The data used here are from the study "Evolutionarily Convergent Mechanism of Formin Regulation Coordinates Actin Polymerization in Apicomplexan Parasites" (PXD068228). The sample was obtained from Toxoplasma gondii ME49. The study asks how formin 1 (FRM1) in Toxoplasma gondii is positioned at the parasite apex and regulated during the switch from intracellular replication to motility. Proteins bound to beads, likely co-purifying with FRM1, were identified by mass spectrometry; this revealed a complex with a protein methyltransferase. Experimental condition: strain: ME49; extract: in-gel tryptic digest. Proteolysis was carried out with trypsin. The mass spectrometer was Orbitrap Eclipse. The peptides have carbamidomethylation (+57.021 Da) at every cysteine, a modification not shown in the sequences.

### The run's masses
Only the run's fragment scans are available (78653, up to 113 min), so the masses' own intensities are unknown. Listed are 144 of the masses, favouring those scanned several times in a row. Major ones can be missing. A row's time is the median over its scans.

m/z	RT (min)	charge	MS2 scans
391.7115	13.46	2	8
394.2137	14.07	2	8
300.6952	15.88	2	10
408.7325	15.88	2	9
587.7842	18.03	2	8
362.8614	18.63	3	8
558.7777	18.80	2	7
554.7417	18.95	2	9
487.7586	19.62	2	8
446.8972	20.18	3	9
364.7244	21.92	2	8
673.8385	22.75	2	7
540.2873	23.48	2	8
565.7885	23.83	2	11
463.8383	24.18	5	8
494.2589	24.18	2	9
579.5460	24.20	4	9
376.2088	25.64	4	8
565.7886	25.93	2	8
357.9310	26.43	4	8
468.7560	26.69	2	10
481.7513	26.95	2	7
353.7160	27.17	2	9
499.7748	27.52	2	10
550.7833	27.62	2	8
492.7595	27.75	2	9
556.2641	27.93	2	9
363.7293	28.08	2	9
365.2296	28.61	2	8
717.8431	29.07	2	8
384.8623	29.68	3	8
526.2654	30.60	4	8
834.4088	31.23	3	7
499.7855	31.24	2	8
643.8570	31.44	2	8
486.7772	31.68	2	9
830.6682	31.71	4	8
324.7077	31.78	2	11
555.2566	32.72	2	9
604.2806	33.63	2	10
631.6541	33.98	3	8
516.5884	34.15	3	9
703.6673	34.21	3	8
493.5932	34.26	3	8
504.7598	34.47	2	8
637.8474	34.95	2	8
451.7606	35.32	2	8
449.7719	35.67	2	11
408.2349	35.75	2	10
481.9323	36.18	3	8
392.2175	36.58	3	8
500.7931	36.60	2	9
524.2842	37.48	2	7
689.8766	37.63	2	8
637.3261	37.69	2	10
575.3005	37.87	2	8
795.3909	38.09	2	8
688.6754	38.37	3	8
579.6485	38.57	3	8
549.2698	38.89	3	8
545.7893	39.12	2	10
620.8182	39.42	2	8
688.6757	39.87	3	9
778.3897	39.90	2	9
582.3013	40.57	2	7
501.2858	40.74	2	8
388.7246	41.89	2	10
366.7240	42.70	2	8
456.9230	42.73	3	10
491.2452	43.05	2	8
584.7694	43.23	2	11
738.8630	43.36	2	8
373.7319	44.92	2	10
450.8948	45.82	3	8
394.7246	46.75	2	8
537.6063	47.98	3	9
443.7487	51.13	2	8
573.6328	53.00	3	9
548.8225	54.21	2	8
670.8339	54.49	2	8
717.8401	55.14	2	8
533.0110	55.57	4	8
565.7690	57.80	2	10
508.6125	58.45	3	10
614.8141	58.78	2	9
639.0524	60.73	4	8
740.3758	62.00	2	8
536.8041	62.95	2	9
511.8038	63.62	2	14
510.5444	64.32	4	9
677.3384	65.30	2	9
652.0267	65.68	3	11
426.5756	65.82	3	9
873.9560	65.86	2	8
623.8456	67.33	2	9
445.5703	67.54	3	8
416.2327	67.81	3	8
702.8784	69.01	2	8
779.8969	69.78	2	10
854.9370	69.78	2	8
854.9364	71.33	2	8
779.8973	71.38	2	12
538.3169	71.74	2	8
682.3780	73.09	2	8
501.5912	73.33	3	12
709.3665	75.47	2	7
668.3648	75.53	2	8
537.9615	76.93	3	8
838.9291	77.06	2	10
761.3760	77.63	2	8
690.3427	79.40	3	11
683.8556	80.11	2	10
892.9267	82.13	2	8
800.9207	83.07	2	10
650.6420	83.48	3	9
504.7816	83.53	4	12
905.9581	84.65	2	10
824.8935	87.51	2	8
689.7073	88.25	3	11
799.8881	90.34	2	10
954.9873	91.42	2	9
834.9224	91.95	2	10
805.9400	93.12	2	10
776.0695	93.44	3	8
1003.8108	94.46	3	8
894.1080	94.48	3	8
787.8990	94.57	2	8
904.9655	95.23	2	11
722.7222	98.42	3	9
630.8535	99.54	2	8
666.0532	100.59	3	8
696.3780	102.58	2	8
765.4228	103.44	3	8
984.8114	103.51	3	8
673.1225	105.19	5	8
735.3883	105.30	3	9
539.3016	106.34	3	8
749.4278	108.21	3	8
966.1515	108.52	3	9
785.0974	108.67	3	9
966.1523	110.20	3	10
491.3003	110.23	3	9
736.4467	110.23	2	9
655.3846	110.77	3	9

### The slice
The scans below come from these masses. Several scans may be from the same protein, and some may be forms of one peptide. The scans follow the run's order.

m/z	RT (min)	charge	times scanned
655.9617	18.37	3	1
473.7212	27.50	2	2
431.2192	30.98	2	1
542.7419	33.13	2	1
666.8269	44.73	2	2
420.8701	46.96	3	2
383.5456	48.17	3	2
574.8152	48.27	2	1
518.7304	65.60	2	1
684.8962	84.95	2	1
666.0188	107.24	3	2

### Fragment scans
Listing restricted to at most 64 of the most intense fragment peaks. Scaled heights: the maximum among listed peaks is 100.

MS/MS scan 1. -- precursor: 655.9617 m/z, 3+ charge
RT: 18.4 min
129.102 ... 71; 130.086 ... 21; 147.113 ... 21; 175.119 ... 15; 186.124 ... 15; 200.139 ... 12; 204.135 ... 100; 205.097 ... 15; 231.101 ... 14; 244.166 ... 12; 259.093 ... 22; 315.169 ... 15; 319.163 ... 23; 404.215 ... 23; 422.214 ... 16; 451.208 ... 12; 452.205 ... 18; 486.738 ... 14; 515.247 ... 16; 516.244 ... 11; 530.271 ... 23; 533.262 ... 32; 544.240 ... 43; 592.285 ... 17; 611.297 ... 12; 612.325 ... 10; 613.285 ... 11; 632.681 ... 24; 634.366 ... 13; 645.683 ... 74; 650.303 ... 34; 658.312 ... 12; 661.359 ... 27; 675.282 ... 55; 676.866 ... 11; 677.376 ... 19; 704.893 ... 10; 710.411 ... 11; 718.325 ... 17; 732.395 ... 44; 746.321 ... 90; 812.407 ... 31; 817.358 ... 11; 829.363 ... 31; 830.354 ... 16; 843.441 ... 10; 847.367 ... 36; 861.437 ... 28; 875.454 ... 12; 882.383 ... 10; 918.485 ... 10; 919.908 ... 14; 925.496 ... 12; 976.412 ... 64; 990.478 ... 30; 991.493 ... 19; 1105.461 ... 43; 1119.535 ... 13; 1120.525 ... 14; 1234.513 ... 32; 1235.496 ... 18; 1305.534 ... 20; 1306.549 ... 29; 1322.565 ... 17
Candidate: EREEMATEEEAKEAEGK
Certainty: 0.95
Source protein: SWI2/SNF2 ISWI-like (AT hook) (TGRH88_078180, A0A7J6K661)
Explained peaks: 129.102 [y1-H2O]; 130.086 [y1-NH3]; 147.113 [y1]; 186.124 [y2-H2O]; 200.139 [internal-AK]; 204.135 [y2]; 231.101 [internal-TE]; 259.093 [internal-EE]; 315.169 [y3-H2O]; 404.215 [y4]; 422.214 [y8-H2O^2+]; 486.738 [y9-H2O^2+]; 515.247 [y5-H2O]; 516.244 [a4]; 533.262 [y5]; 544.240 [b4]; 650.303 [precursor-NH3^3+]; 661.359 [y6]; 675.282 [b5]; 718.325 [a6]; 732.395 [y7]; 746.321 [b6]; 817.358 [b14^2+]; 829.363 [b7-H2O]; 830.354 [b7-NH3]; 843.441 [y8-H2O]; 847.367 [b7]; 861.437 [y8]; 976.412 [b8]; 990.478 [y9]; 1105.461 [b9]; 1119.535 [y10]; 1234.513 [b10]; 1305.534 [b11]

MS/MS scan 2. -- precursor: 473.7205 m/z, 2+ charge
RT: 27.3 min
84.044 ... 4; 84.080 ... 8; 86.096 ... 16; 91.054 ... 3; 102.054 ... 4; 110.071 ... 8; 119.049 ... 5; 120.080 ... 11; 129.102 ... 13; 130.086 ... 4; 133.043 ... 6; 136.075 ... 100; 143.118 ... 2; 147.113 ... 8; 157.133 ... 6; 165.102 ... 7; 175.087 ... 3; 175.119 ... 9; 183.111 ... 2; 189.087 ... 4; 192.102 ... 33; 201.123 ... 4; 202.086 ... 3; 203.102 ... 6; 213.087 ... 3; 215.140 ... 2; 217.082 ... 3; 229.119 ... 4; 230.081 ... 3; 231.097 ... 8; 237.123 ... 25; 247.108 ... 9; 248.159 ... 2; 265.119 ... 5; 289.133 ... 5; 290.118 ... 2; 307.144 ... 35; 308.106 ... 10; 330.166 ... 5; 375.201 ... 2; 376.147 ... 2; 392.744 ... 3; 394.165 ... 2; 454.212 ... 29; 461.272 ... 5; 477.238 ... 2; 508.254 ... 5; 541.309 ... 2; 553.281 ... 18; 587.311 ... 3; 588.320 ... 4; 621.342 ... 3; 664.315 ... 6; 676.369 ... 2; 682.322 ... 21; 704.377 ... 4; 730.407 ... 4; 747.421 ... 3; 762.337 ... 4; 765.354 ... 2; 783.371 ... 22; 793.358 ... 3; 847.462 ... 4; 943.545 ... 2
Candidate: YTEVFCK
Certainty: 0.99
Source protein: SWI2/SNF2 ISWI-like (AT hook) (TGRH88_078180, A0A7J6K661)
Explained peaks: 84.044 [immonium E-H2O]; 84.080 [immonium K-NH3]; 102.054 [immonium E]; 120.080 [immonium F]; 129.102 [y1-H2O]; 130.086 [y1-NH3]; 133.043 [immonium C(cam)]; 136.075 [immonium Y]; 147.113 [y1]; 201.123 [internal-EV-CO]; 203.102 [internal-TE-CO]; 213.087 [internal-TE-H2O]; 229.119 [internal-EV]; 231.097 [internal-TE]; 237.123 [a2]; 247.108 [b2-H2O]; 265.119 [b2]; 289.133 [y2-H2O]; 290.118 [y2-NH3]; 307.144 [y2]; 308.106 [internal-FC]; 330.166 [internal-TEV]; 376.147 [b3-H2O]; 394.165 [b3]; 454.212 [y3]; 477.238 [internal-TEVF]; 553.281 [y4]; 664.315 [y5-H2O]; 682.322 [y5]; 765.354 [y6-H2O]; 783.371 [y6]

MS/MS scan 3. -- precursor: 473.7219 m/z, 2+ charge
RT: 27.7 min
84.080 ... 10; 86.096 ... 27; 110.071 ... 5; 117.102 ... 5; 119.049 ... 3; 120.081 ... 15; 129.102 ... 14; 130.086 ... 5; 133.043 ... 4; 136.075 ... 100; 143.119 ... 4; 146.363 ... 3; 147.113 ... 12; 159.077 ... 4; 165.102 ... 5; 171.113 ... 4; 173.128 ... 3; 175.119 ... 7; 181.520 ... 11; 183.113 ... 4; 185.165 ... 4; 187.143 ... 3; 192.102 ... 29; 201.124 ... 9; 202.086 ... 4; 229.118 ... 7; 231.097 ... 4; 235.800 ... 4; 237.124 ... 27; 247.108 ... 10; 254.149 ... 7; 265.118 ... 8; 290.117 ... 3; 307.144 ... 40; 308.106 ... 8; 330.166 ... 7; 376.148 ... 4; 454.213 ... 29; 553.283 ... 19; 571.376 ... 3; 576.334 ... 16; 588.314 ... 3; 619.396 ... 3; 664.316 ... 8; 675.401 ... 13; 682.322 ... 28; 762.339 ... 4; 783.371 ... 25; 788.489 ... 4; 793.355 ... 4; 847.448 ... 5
Same precursor as scan 2 and at about the same time. The peaks in common include that scan's b2, y1, y2, y3, y4, y5 and y6.
Candidate: YTEVFCK
Certainty: 0.99
Source protein: SWI2/SNF2 ISWI-like (AT hook) (TGRH88_078180, A0A7J6K661)
Explained peaks: 84.080 [immonium K-NH3]; 120.081 [immonium F]; 129.102 [y1-H2O]; 130.086 [y1-NH3]; 133.043 [immonium C(cam)]; 136.075 [immonium Y]; 147.113 [y1]; 201.124 [internal-EV-CO]; 229.118 [internal-EV]; 231.097 [internal-TE]; 237.124 [a2]; 247.108 [b2-H2O]; 265.118 [b2]; 290.117 [y2-NH3]; 307.144 [y2]; 308.106 [internal-FC]; 330.166 [internal-TEV]; 376.148 [b3-H2O]; 454.213 [y3]; 553.283 [y4]; 664.316 [y5-H2O]; 682.322 [y5]; 783.371 [y6]

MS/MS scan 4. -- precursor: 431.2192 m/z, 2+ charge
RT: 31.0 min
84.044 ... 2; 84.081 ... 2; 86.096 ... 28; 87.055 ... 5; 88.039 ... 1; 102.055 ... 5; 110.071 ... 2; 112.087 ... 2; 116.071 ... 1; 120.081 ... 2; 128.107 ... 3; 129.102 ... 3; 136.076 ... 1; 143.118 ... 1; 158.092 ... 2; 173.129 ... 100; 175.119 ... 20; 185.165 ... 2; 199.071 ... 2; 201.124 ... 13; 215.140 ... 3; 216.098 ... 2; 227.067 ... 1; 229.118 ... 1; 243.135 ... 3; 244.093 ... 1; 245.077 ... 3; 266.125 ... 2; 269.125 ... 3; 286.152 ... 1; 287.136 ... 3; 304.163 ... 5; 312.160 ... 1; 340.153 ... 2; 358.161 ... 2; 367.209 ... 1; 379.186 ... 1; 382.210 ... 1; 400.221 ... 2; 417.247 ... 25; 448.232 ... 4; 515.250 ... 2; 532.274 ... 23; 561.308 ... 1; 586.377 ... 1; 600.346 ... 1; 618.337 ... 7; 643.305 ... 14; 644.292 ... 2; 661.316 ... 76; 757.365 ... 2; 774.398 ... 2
Candidate: SLEDLER
Certainty: 0.99
Source protein: SWI2/SNF2 ISWI-like (AT hook) (TGRH88_078180, A0A7J6K661)
Explained peaks: 84.044 [immonium E-H2O]; 86.096 [immonium L/I]; 88.039 [immonium D]; 102.055 [immonium E]; 112.087 [immonium R-NH3]; 158.092 [y1-NH3]; 173.129 [a2]; 175.119 [y1]; 201.124 [b2]; 215.140 [internal-LE-CO]; 227.067 [internal-ED-H2O]; 229.118 [internal-DL]; 243.135 [internal-LE]; 245.077 [internal-ED]; 286.152 [y2-H2O]; 287.136 [y2-NH3]; 304.163 [y2]; 340.153 [internal-LED-H2O]; 358.161 [internal-LED]; 400.221 [y3-NH3]; 417.247 [y3]; 515.250 [y4-NH3]; 532.274 [y4]; 643.305 [y5-H2O]; 644.292 [y5-NH3]; 661.316 [y5]; 774.398 [y6]

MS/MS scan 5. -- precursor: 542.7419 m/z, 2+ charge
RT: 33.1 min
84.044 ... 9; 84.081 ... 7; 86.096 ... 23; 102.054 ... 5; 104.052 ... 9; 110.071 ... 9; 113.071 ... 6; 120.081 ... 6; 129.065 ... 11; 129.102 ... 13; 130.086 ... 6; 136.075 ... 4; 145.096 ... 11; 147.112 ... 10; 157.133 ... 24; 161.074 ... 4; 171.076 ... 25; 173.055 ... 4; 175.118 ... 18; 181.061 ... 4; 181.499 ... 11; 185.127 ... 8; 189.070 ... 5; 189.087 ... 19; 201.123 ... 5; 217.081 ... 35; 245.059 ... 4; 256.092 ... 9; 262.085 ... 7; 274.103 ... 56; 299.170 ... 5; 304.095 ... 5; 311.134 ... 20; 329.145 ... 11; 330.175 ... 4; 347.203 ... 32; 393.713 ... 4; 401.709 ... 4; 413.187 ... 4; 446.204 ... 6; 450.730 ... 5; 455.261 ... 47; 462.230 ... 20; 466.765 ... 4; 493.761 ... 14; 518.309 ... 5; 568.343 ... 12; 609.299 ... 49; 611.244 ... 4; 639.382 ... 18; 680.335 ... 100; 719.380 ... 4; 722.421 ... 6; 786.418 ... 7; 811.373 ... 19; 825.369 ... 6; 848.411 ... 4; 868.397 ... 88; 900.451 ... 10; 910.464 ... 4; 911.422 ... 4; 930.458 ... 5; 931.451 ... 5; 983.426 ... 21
Candidate: TDGMAFDTAR
Certainty: 0.99
Source protein: SWI2/SNF2 ISWI-like (AT hook) (TGRH88_078180, A0A7J6K661)
Explained peaks: 104.052 [immonium M]; 120.081 [immonium F]; 161.074 [internal-GM-CO]; 173.055 [internal-DG]; 175.118 [y1]; 189.070 [internal-GM]; 189.087 [a2]; 217.081 [b2]; 256.092 [b3-H2O]; 274.103 [b3]; 304.095 [internal-DGM]; 330.175 [y3-NH3]; 347.203 [y3]; 462.230 [y4]; 609.299 [y5]; 680.335 [y6]; 811.373 [y7]; 868.397 [y8]; 983.426 [y9]
Probable co-eluting peptide: ALNM(+15.99)AIPGGPK (2+, m/z 542.80): 147.112 [y1]; 185.127 [b2]; 299.170 [b3]; 446.204 [b4]; 455.261 [y5]; 568.343 [y6]; 639.382 [y7]; 786.418 [y8]

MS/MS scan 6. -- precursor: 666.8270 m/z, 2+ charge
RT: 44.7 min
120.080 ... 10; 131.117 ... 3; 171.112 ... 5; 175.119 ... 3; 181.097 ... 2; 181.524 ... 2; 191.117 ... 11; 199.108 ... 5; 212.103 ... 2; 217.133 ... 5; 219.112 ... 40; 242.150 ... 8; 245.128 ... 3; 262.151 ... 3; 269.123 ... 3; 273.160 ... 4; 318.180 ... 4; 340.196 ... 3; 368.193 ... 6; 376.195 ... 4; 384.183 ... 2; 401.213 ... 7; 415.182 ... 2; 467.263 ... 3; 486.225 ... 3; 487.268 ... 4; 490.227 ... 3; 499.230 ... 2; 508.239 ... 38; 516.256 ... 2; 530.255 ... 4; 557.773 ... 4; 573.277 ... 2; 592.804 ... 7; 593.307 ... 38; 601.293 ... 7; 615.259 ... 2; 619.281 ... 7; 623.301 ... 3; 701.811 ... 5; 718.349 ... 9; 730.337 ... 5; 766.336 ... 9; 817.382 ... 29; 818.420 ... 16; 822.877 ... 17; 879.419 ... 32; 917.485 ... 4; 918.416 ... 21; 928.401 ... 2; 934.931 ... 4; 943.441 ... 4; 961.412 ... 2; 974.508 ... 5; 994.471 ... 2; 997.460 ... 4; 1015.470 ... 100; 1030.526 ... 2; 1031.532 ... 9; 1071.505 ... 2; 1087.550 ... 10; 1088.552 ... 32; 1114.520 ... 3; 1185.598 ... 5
Candidate: FAVPTSEAEPER
Certainty: 0.99
Source protein: SWI2/SNF2 ISWI-like (AT hook) (TGRH88_078180, A0A7J6K661)
Explained peaks: 120.080 [immonium F]; 171.112 [internal-AV]; 175.119 [y1]; 181.097 [internal-PT-H2O]; 191.117 [a2]; 199.108 [internal-PT]; 219.112 [b2]; 318.180 [b3]; 384.183 [y3-NH3]; 401.213 [y3]; 415.182 [internal-PTSE]; 499.230 [y9-H2O^2+]; 508.239 [y9^2+]; 530.255 [y4]; 557.773 [y10^2+]; 601.293 [y5]; 615.259 [internal-PTSEAE]; 730.337 [y6]; 918.416 [y8]; 997.460 [y9-H2O]; 1015.470 [y9]
Probable co-eluting peptide: FPGGGVVVNESGGR (2+, m/z 666.34): 245.128 [b2]; 376.195 [y4]; 619.281 [y6]; 718.349 [y7]; 1030.526 [y11]; 1087.550 [y12]

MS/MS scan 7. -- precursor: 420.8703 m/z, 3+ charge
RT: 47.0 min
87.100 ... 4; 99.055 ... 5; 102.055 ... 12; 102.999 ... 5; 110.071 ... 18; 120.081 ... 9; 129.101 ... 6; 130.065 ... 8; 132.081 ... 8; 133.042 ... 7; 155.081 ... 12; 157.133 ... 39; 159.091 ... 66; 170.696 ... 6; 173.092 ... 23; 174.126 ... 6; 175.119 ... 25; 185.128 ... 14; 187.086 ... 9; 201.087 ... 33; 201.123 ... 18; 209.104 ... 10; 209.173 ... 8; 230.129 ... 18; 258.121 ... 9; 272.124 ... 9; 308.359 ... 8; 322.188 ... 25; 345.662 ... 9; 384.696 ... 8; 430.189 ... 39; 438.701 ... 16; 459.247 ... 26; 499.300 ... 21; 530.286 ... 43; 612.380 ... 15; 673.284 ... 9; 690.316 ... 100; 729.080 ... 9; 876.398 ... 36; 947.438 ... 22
Candidate: LAEAWCAHFR
Certainty: 0.99
Source protein: SWI2/SNF2 ISWI-like (AT hook) (TGRH88_078180, A0A7J6K661)
Explained peaks: 102.055 [immonium E]; 110.071 [immonium H]; 120.081 [immonium F]; 133.042 [immonium C(cam)]; 157.133 [a2]; 159.091 [immonium W]; 173.092 [internal-AE-CO]; 175.119 [y1]; 185.128 [b2]; 201.087 [internal-AE]; 209.104 [internal-AH]; 230.129 [y3^2+]; 272.124 [internal-AEA]; 322.188 [y2]; 345.662 [y5^2+]; 430.189 [y6-NH3^2+]; 438.701 [y6^2+]; 459.247 [y3]; 530.286 [y4]; 673.284 [y5-NH3]; 690.316 [y5]; 876.398 [y6]; 947.438 [y7]

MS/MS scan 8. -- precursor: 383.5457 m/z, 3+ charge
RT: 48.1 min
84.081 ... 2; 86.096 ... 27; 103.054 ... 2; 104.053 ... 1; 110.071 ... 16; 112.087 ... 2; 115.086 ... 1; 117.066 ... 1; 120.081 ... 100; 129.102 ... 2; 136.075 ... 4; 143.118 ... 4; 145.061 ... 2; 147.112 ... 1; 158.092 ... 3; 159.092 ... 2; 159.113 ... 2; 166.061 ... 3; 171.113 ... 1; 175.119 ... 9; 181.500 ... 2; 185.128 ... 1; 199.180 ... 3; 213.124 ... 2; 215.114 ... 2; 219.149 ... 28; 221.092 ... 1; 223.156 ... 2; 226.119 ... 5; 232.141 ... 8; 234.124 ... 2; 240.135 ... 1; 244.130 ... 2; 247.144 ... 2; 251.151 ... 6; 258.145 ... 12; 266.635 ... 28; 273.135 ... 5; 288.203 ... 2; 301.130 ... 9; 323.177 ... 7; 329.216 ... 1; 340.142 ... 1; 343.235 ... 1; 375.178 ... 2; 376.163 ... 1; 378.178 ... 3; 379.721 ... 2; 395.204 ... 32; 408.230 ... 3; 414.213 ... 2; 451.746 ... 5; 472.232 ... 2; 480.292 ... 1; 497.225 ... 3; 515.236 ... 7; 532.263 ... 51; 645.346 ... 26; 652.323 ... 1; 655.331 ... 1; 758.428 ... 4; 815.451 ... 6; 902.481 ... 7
Candidate: FVSGLIHYGR
Certainty: 0.99
Source protein: SWI2/SNF2 ISWI-like (AT hook) (TGRH88_078180, A0A7J6K661)
Explained peaks: 86.096 [immonium L/I]; 110.071 [immonium H]; 112.087 [immonium R-NH3]; 117.066 [internal-SG-CO]; 120.081 [immonium F]; 136.075 [immonium Y]; 143.118 [internal-GL-CO]; 145.061 [internal-SG]; 158.092 [y1-NH3]; 171.113 [internal-GL]; 175.119 [y1]; 215.114 [y2-NH3]; 219.149 [a2]; 221.092 [internal-YG]; 223.156 [internal-IH-CO]; 226.119 [internal-VSG-H2O]; 232.141 [y2]; 240.135 [internal-SGL-H2O]; 244.130 [internal-VSG]; 247.144 [b2]; 251.151 [internal-IH]; 258.145 [internal-SGL]; 266.635 [y4^2+]; 273.135 [internal-HY-CO]; 301.130 [internal-HY]; 323.177 [y5^2+]; 378.178 [y3-NH3]; 379.721 [y6^2+]; 395.204 [y3]; 408.230 [y7^2+]; 414.213 [internal-IHY]; 451.746 [y8^2+]; 515.236 [y4-NH3]; 532.263 [y4]; 645.346 [y5]; 758.428 [y6]; 815.451 [y7]; 902.481 [y8]

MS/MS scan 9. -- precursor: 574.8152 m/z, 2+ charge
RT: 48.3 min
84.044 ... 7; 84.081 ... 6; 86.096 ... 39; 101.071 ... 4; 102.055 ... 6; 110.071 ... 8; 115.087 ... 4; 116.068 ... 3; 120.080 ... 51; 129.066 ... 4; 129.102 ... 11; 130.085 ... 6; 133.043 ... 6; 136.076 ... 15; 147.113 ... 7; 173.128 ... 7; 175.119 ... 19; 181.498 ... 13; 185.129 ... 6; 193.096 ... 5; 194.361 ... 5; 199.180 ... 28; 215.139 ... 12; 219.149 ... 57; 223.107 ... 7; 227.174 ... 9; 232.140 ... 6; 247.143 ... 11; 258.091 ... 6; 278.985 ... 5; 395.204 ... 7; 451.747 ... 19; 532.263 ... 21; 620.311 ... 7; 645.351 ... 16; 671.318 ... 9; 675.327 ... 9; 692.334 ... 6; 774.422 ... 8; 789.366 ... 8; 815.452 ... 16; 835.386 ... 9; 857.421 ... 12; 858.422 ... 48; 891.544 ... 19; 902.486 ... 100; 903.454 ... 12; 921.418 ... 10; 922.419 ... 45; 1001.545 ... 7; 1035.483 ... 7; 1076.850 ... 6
The same neutral mass as scan 8, at another charge and at about the same time. Recurring here: scan 8's y1, y2, y3, y4, y5, y7, y8 and y8^2+.
Candidate: FVSGLIHYGR
Certainty: 0.99
Source protein: SWI2/SNF2 ISWI-like (AT hook) (TGRH88_078180, A0A7J6K661)
Explained peaks: 86.096 [immonium L/I]; 110.071 [immonium H]; 120.080 [immonium F]; 136.076 [immonium Y]; 175.119 [y1]; 199.180 [internal-LI-CO]; 219.149 [a2]; 227.174 [internal-LI]; 232.140 [y2]; 247.143 [b2]; 395.204 [y3]; 451.747 [y8^2+]; 532.263 [y4]; 645.351 [y5]; 815.452 [y7]; 902.486 [y8]; 1001.545 [y9]

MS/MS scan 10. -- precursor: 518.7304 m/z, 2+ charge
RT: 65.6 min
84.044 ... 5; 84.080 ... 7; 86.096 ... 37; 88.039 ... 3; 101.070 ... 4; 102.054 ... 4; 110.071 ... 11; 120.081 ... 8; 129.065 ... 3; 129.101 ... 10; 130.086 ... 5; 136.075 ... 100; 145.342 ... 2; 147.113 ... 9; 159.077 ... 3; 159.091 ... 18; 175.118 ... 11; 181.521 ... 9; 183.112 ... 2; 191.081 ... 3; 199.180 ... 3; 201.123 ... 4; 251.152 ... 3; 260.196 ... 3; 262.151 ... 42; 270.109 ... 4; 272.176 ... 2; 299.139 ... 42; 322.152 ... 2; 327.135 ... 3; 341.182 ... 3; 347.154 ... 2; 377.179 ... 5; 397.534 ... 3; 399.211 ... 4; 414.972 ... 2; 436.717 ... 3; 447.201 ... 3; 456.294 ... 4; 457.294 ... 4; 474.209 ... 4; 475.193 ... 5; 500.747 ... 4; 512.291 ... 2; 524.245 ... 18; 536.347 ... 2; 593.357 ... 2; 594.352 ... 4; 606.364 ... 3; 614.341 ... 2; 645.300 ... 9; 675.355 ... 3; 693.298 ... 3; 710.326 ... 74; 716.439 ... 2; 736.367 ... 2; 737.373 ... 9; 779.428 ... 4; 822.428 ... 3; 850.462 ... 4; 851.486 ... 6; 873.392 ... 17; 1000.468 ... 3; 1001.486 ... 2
Candidate: YYWFDSR
Certainty: 0.99
Source protein: SWI2/SNF2 ISWI-like (AT hook) (TGRH88_078180, A0A7J6K661)
Explained peaks: 88.039 [immonium D]; 120.081 [immonium F]; 136.075 [immonium Y]; 159.091 [immonium W]; 175.118 [y1]; 262.151 [y2]; 299.139 [a2]; 327.135 [b2]; 347.154 [y5-NH3^2+]; 377.179 [y3]; 524.245 [y4]; 693.298 [y5-NH3]; 710.326 [y5]; 873.392 [y6]

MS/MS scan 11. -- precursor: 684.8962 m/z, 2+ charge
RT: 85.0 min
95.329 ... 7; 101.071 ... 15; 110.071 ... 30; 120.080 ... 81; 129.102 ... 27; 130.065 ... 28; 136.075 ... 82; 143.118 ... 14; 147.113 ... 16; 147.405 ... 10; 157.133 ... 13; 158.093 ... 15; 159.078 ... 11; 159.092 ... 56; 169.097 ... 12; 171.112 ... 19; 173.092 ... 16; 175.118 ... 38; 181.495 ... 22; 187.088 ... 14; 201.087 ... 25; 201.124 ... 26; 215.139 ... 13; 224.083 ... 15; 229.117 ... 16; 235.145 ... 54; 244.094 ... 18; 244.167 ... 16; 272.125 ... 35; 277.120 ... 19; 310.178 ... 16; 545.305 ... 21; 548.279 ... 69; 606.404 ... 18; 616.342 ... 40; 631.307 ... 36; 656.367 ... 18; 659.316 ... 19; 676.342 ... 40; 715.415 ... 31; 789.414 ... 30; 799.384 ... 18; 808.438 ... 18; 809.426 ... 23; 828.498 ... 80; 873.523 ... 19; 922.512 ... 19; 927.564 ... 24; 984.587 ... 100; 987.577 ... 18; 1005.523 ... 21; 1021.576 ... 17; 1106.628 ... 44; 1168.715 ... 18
Candidate: AEALGVLVAVEAAR
Certainty: 0.99
Source protein: SWI2/SNF2 ISWI-like (AT hook) (TGRH88_078180, A0A7J6K661)
Explained peaks: 158.093 [y1-NH3]; 173.092 [a2]; 175.118 [y1]; 201.087 [b2]; 272.125 [b3]; 545.305 [y5]; 616.342 [y6]; 715.415 [y7]; 828.498 [y8]; 927.564 [y9]; 984.587 [y10]; 1168.715 [y12]

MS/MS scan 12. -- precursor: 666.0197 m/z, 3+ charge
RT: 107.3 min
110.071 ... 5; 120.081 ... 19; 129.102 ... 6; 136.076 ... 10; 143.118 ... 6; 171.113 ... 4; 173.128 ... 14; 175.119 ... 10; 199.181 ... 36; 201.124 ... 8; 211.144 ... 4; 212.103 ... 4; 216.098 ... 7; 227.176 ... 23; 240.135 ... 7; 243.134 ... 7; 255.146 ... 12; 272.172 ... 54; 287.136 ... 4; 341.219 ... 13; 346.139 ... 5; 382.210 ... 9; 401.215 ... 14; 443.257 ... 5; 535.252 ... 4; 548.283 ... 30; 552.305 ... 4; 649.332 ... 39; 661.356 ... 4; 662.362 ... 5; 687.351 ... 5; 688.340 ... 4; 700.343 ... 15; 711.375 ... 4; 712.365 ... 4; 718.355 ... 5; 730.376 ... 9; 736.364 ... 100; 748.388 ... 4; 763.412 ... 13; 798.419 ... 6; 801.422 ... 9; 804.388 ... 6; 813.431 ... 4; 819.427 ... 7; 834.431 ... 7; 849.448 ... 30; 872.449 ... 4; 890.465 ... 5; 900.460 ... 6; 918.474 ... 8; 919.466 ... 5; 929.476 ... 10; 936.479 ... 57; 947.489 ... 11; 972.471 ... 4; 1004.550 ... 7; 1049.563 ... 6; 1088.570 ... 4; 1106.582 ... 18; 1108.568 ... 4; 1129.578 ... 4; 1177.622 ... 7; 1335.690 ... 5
Candidate: LLESFASAAGLSLSTFEPR
Certainty: 0.99
Source protein: SWI2/SNF2 ISWI-like (AT hook) (TGRH88_078180, A0A7J6K661)
Explained peaks: 120.081 [immonium F]; 143.118 [internal-GL-CO]; 171.113 [internal-GL]; 173.128 [internal-LS-CO]; 175.119 [y1]; 199.181 [a2]; 201.124 [internal-LS]; 227.176 [b2]; 243.134 [internal-LE]; 255.146 [y2-NH3]; 272.172 [y2]; 287.136 [internal-SAAG]; 401.215 [y3]; 548.283 [y4]; 649.332 [y5]; 661.356 [b6]; 718.355 [y6-H2O]; 730.376 [b7-H2O]; 736.364 [y6]; 748.388 [b7]; 801.422 [b8-H2O]; 819.427 [b8]; 849.448 [y7]; 872.449 [b9-H2O]; 890.465 [b9]; 918.474 [y8-H2O]; 929.476 [b10-H2O]; 936.479 [y8]; 947.489 [b10]; 1049.563 [y9]; 1088.570 [y10-H2O]; 1106.582 [y10]; 1177.622 [y11]; 1335.690 [y13]

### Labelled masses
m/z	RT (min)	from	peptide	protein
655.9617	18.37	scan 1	EREEMATEEEAKEAEGK	SWI2/SNF2 ISWI-like (AT hook) (A0A7J6K661)
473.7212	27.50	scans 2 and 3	YTEVFCK	SWI2/SNF2 ISWI-like (AT hook) (A0A7J6K661)
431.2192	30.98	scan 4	SLEDLER	SWI2/SNF2 ISWI-like (AT hook) (A0A7J6K661)
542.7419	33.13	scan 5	TDGMAFDTAR	SWI2/SNF2 ISWI-like (AT hook) (A0A7J6K661)
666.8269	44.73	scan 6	FAVPTSEAEPER	SWI2/SNF2 ISWI-like (AT hook) (A0A7J6K661)
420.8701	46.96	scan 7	LAEAWCAHFR	SWI2/SNF2 ISWI-like (AT hook) (A0A7J6K661)
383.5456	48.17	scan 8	FVSGLIHYGR	SWI2/SNF2 ISWI-like (AT hook) (A0A7J6K661)
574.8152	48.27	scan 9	FVSGLIHYGR	SWI2/SNF2 ISWI-like (AT hook) (A0A7J6K661)
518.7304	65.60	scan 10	YYWFDSR	SWI2/SNF2 ISWI-like (AT hook) (A0A7J6K661)
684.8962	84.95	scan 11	AEALGVLVAVEAAR	SWI2/SNF2 ISWI-like (AT hook) (A0A7J6K661)
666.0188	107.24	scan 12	LLESFASAAGLSLSTFEPR	SWI2/SNF2 ISWI-like (AT hook) (A0A7J6K661)

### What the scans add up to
- Scans 1, 2, 3, 4, 5, 6, 7, 8, 9, 10, 11 and 12: 10 peptides of SWI2/SNF2 ISWI-like (AT hook) (TGRH88_078180, A0A7J6K661). These scans cover residues 936-954, 1011-1024, 1026-1037, 1043-1059, 1198-1207, 1210-1219, 1224-1237, 1337-1343 and 1453-1462 of its 1556 residues.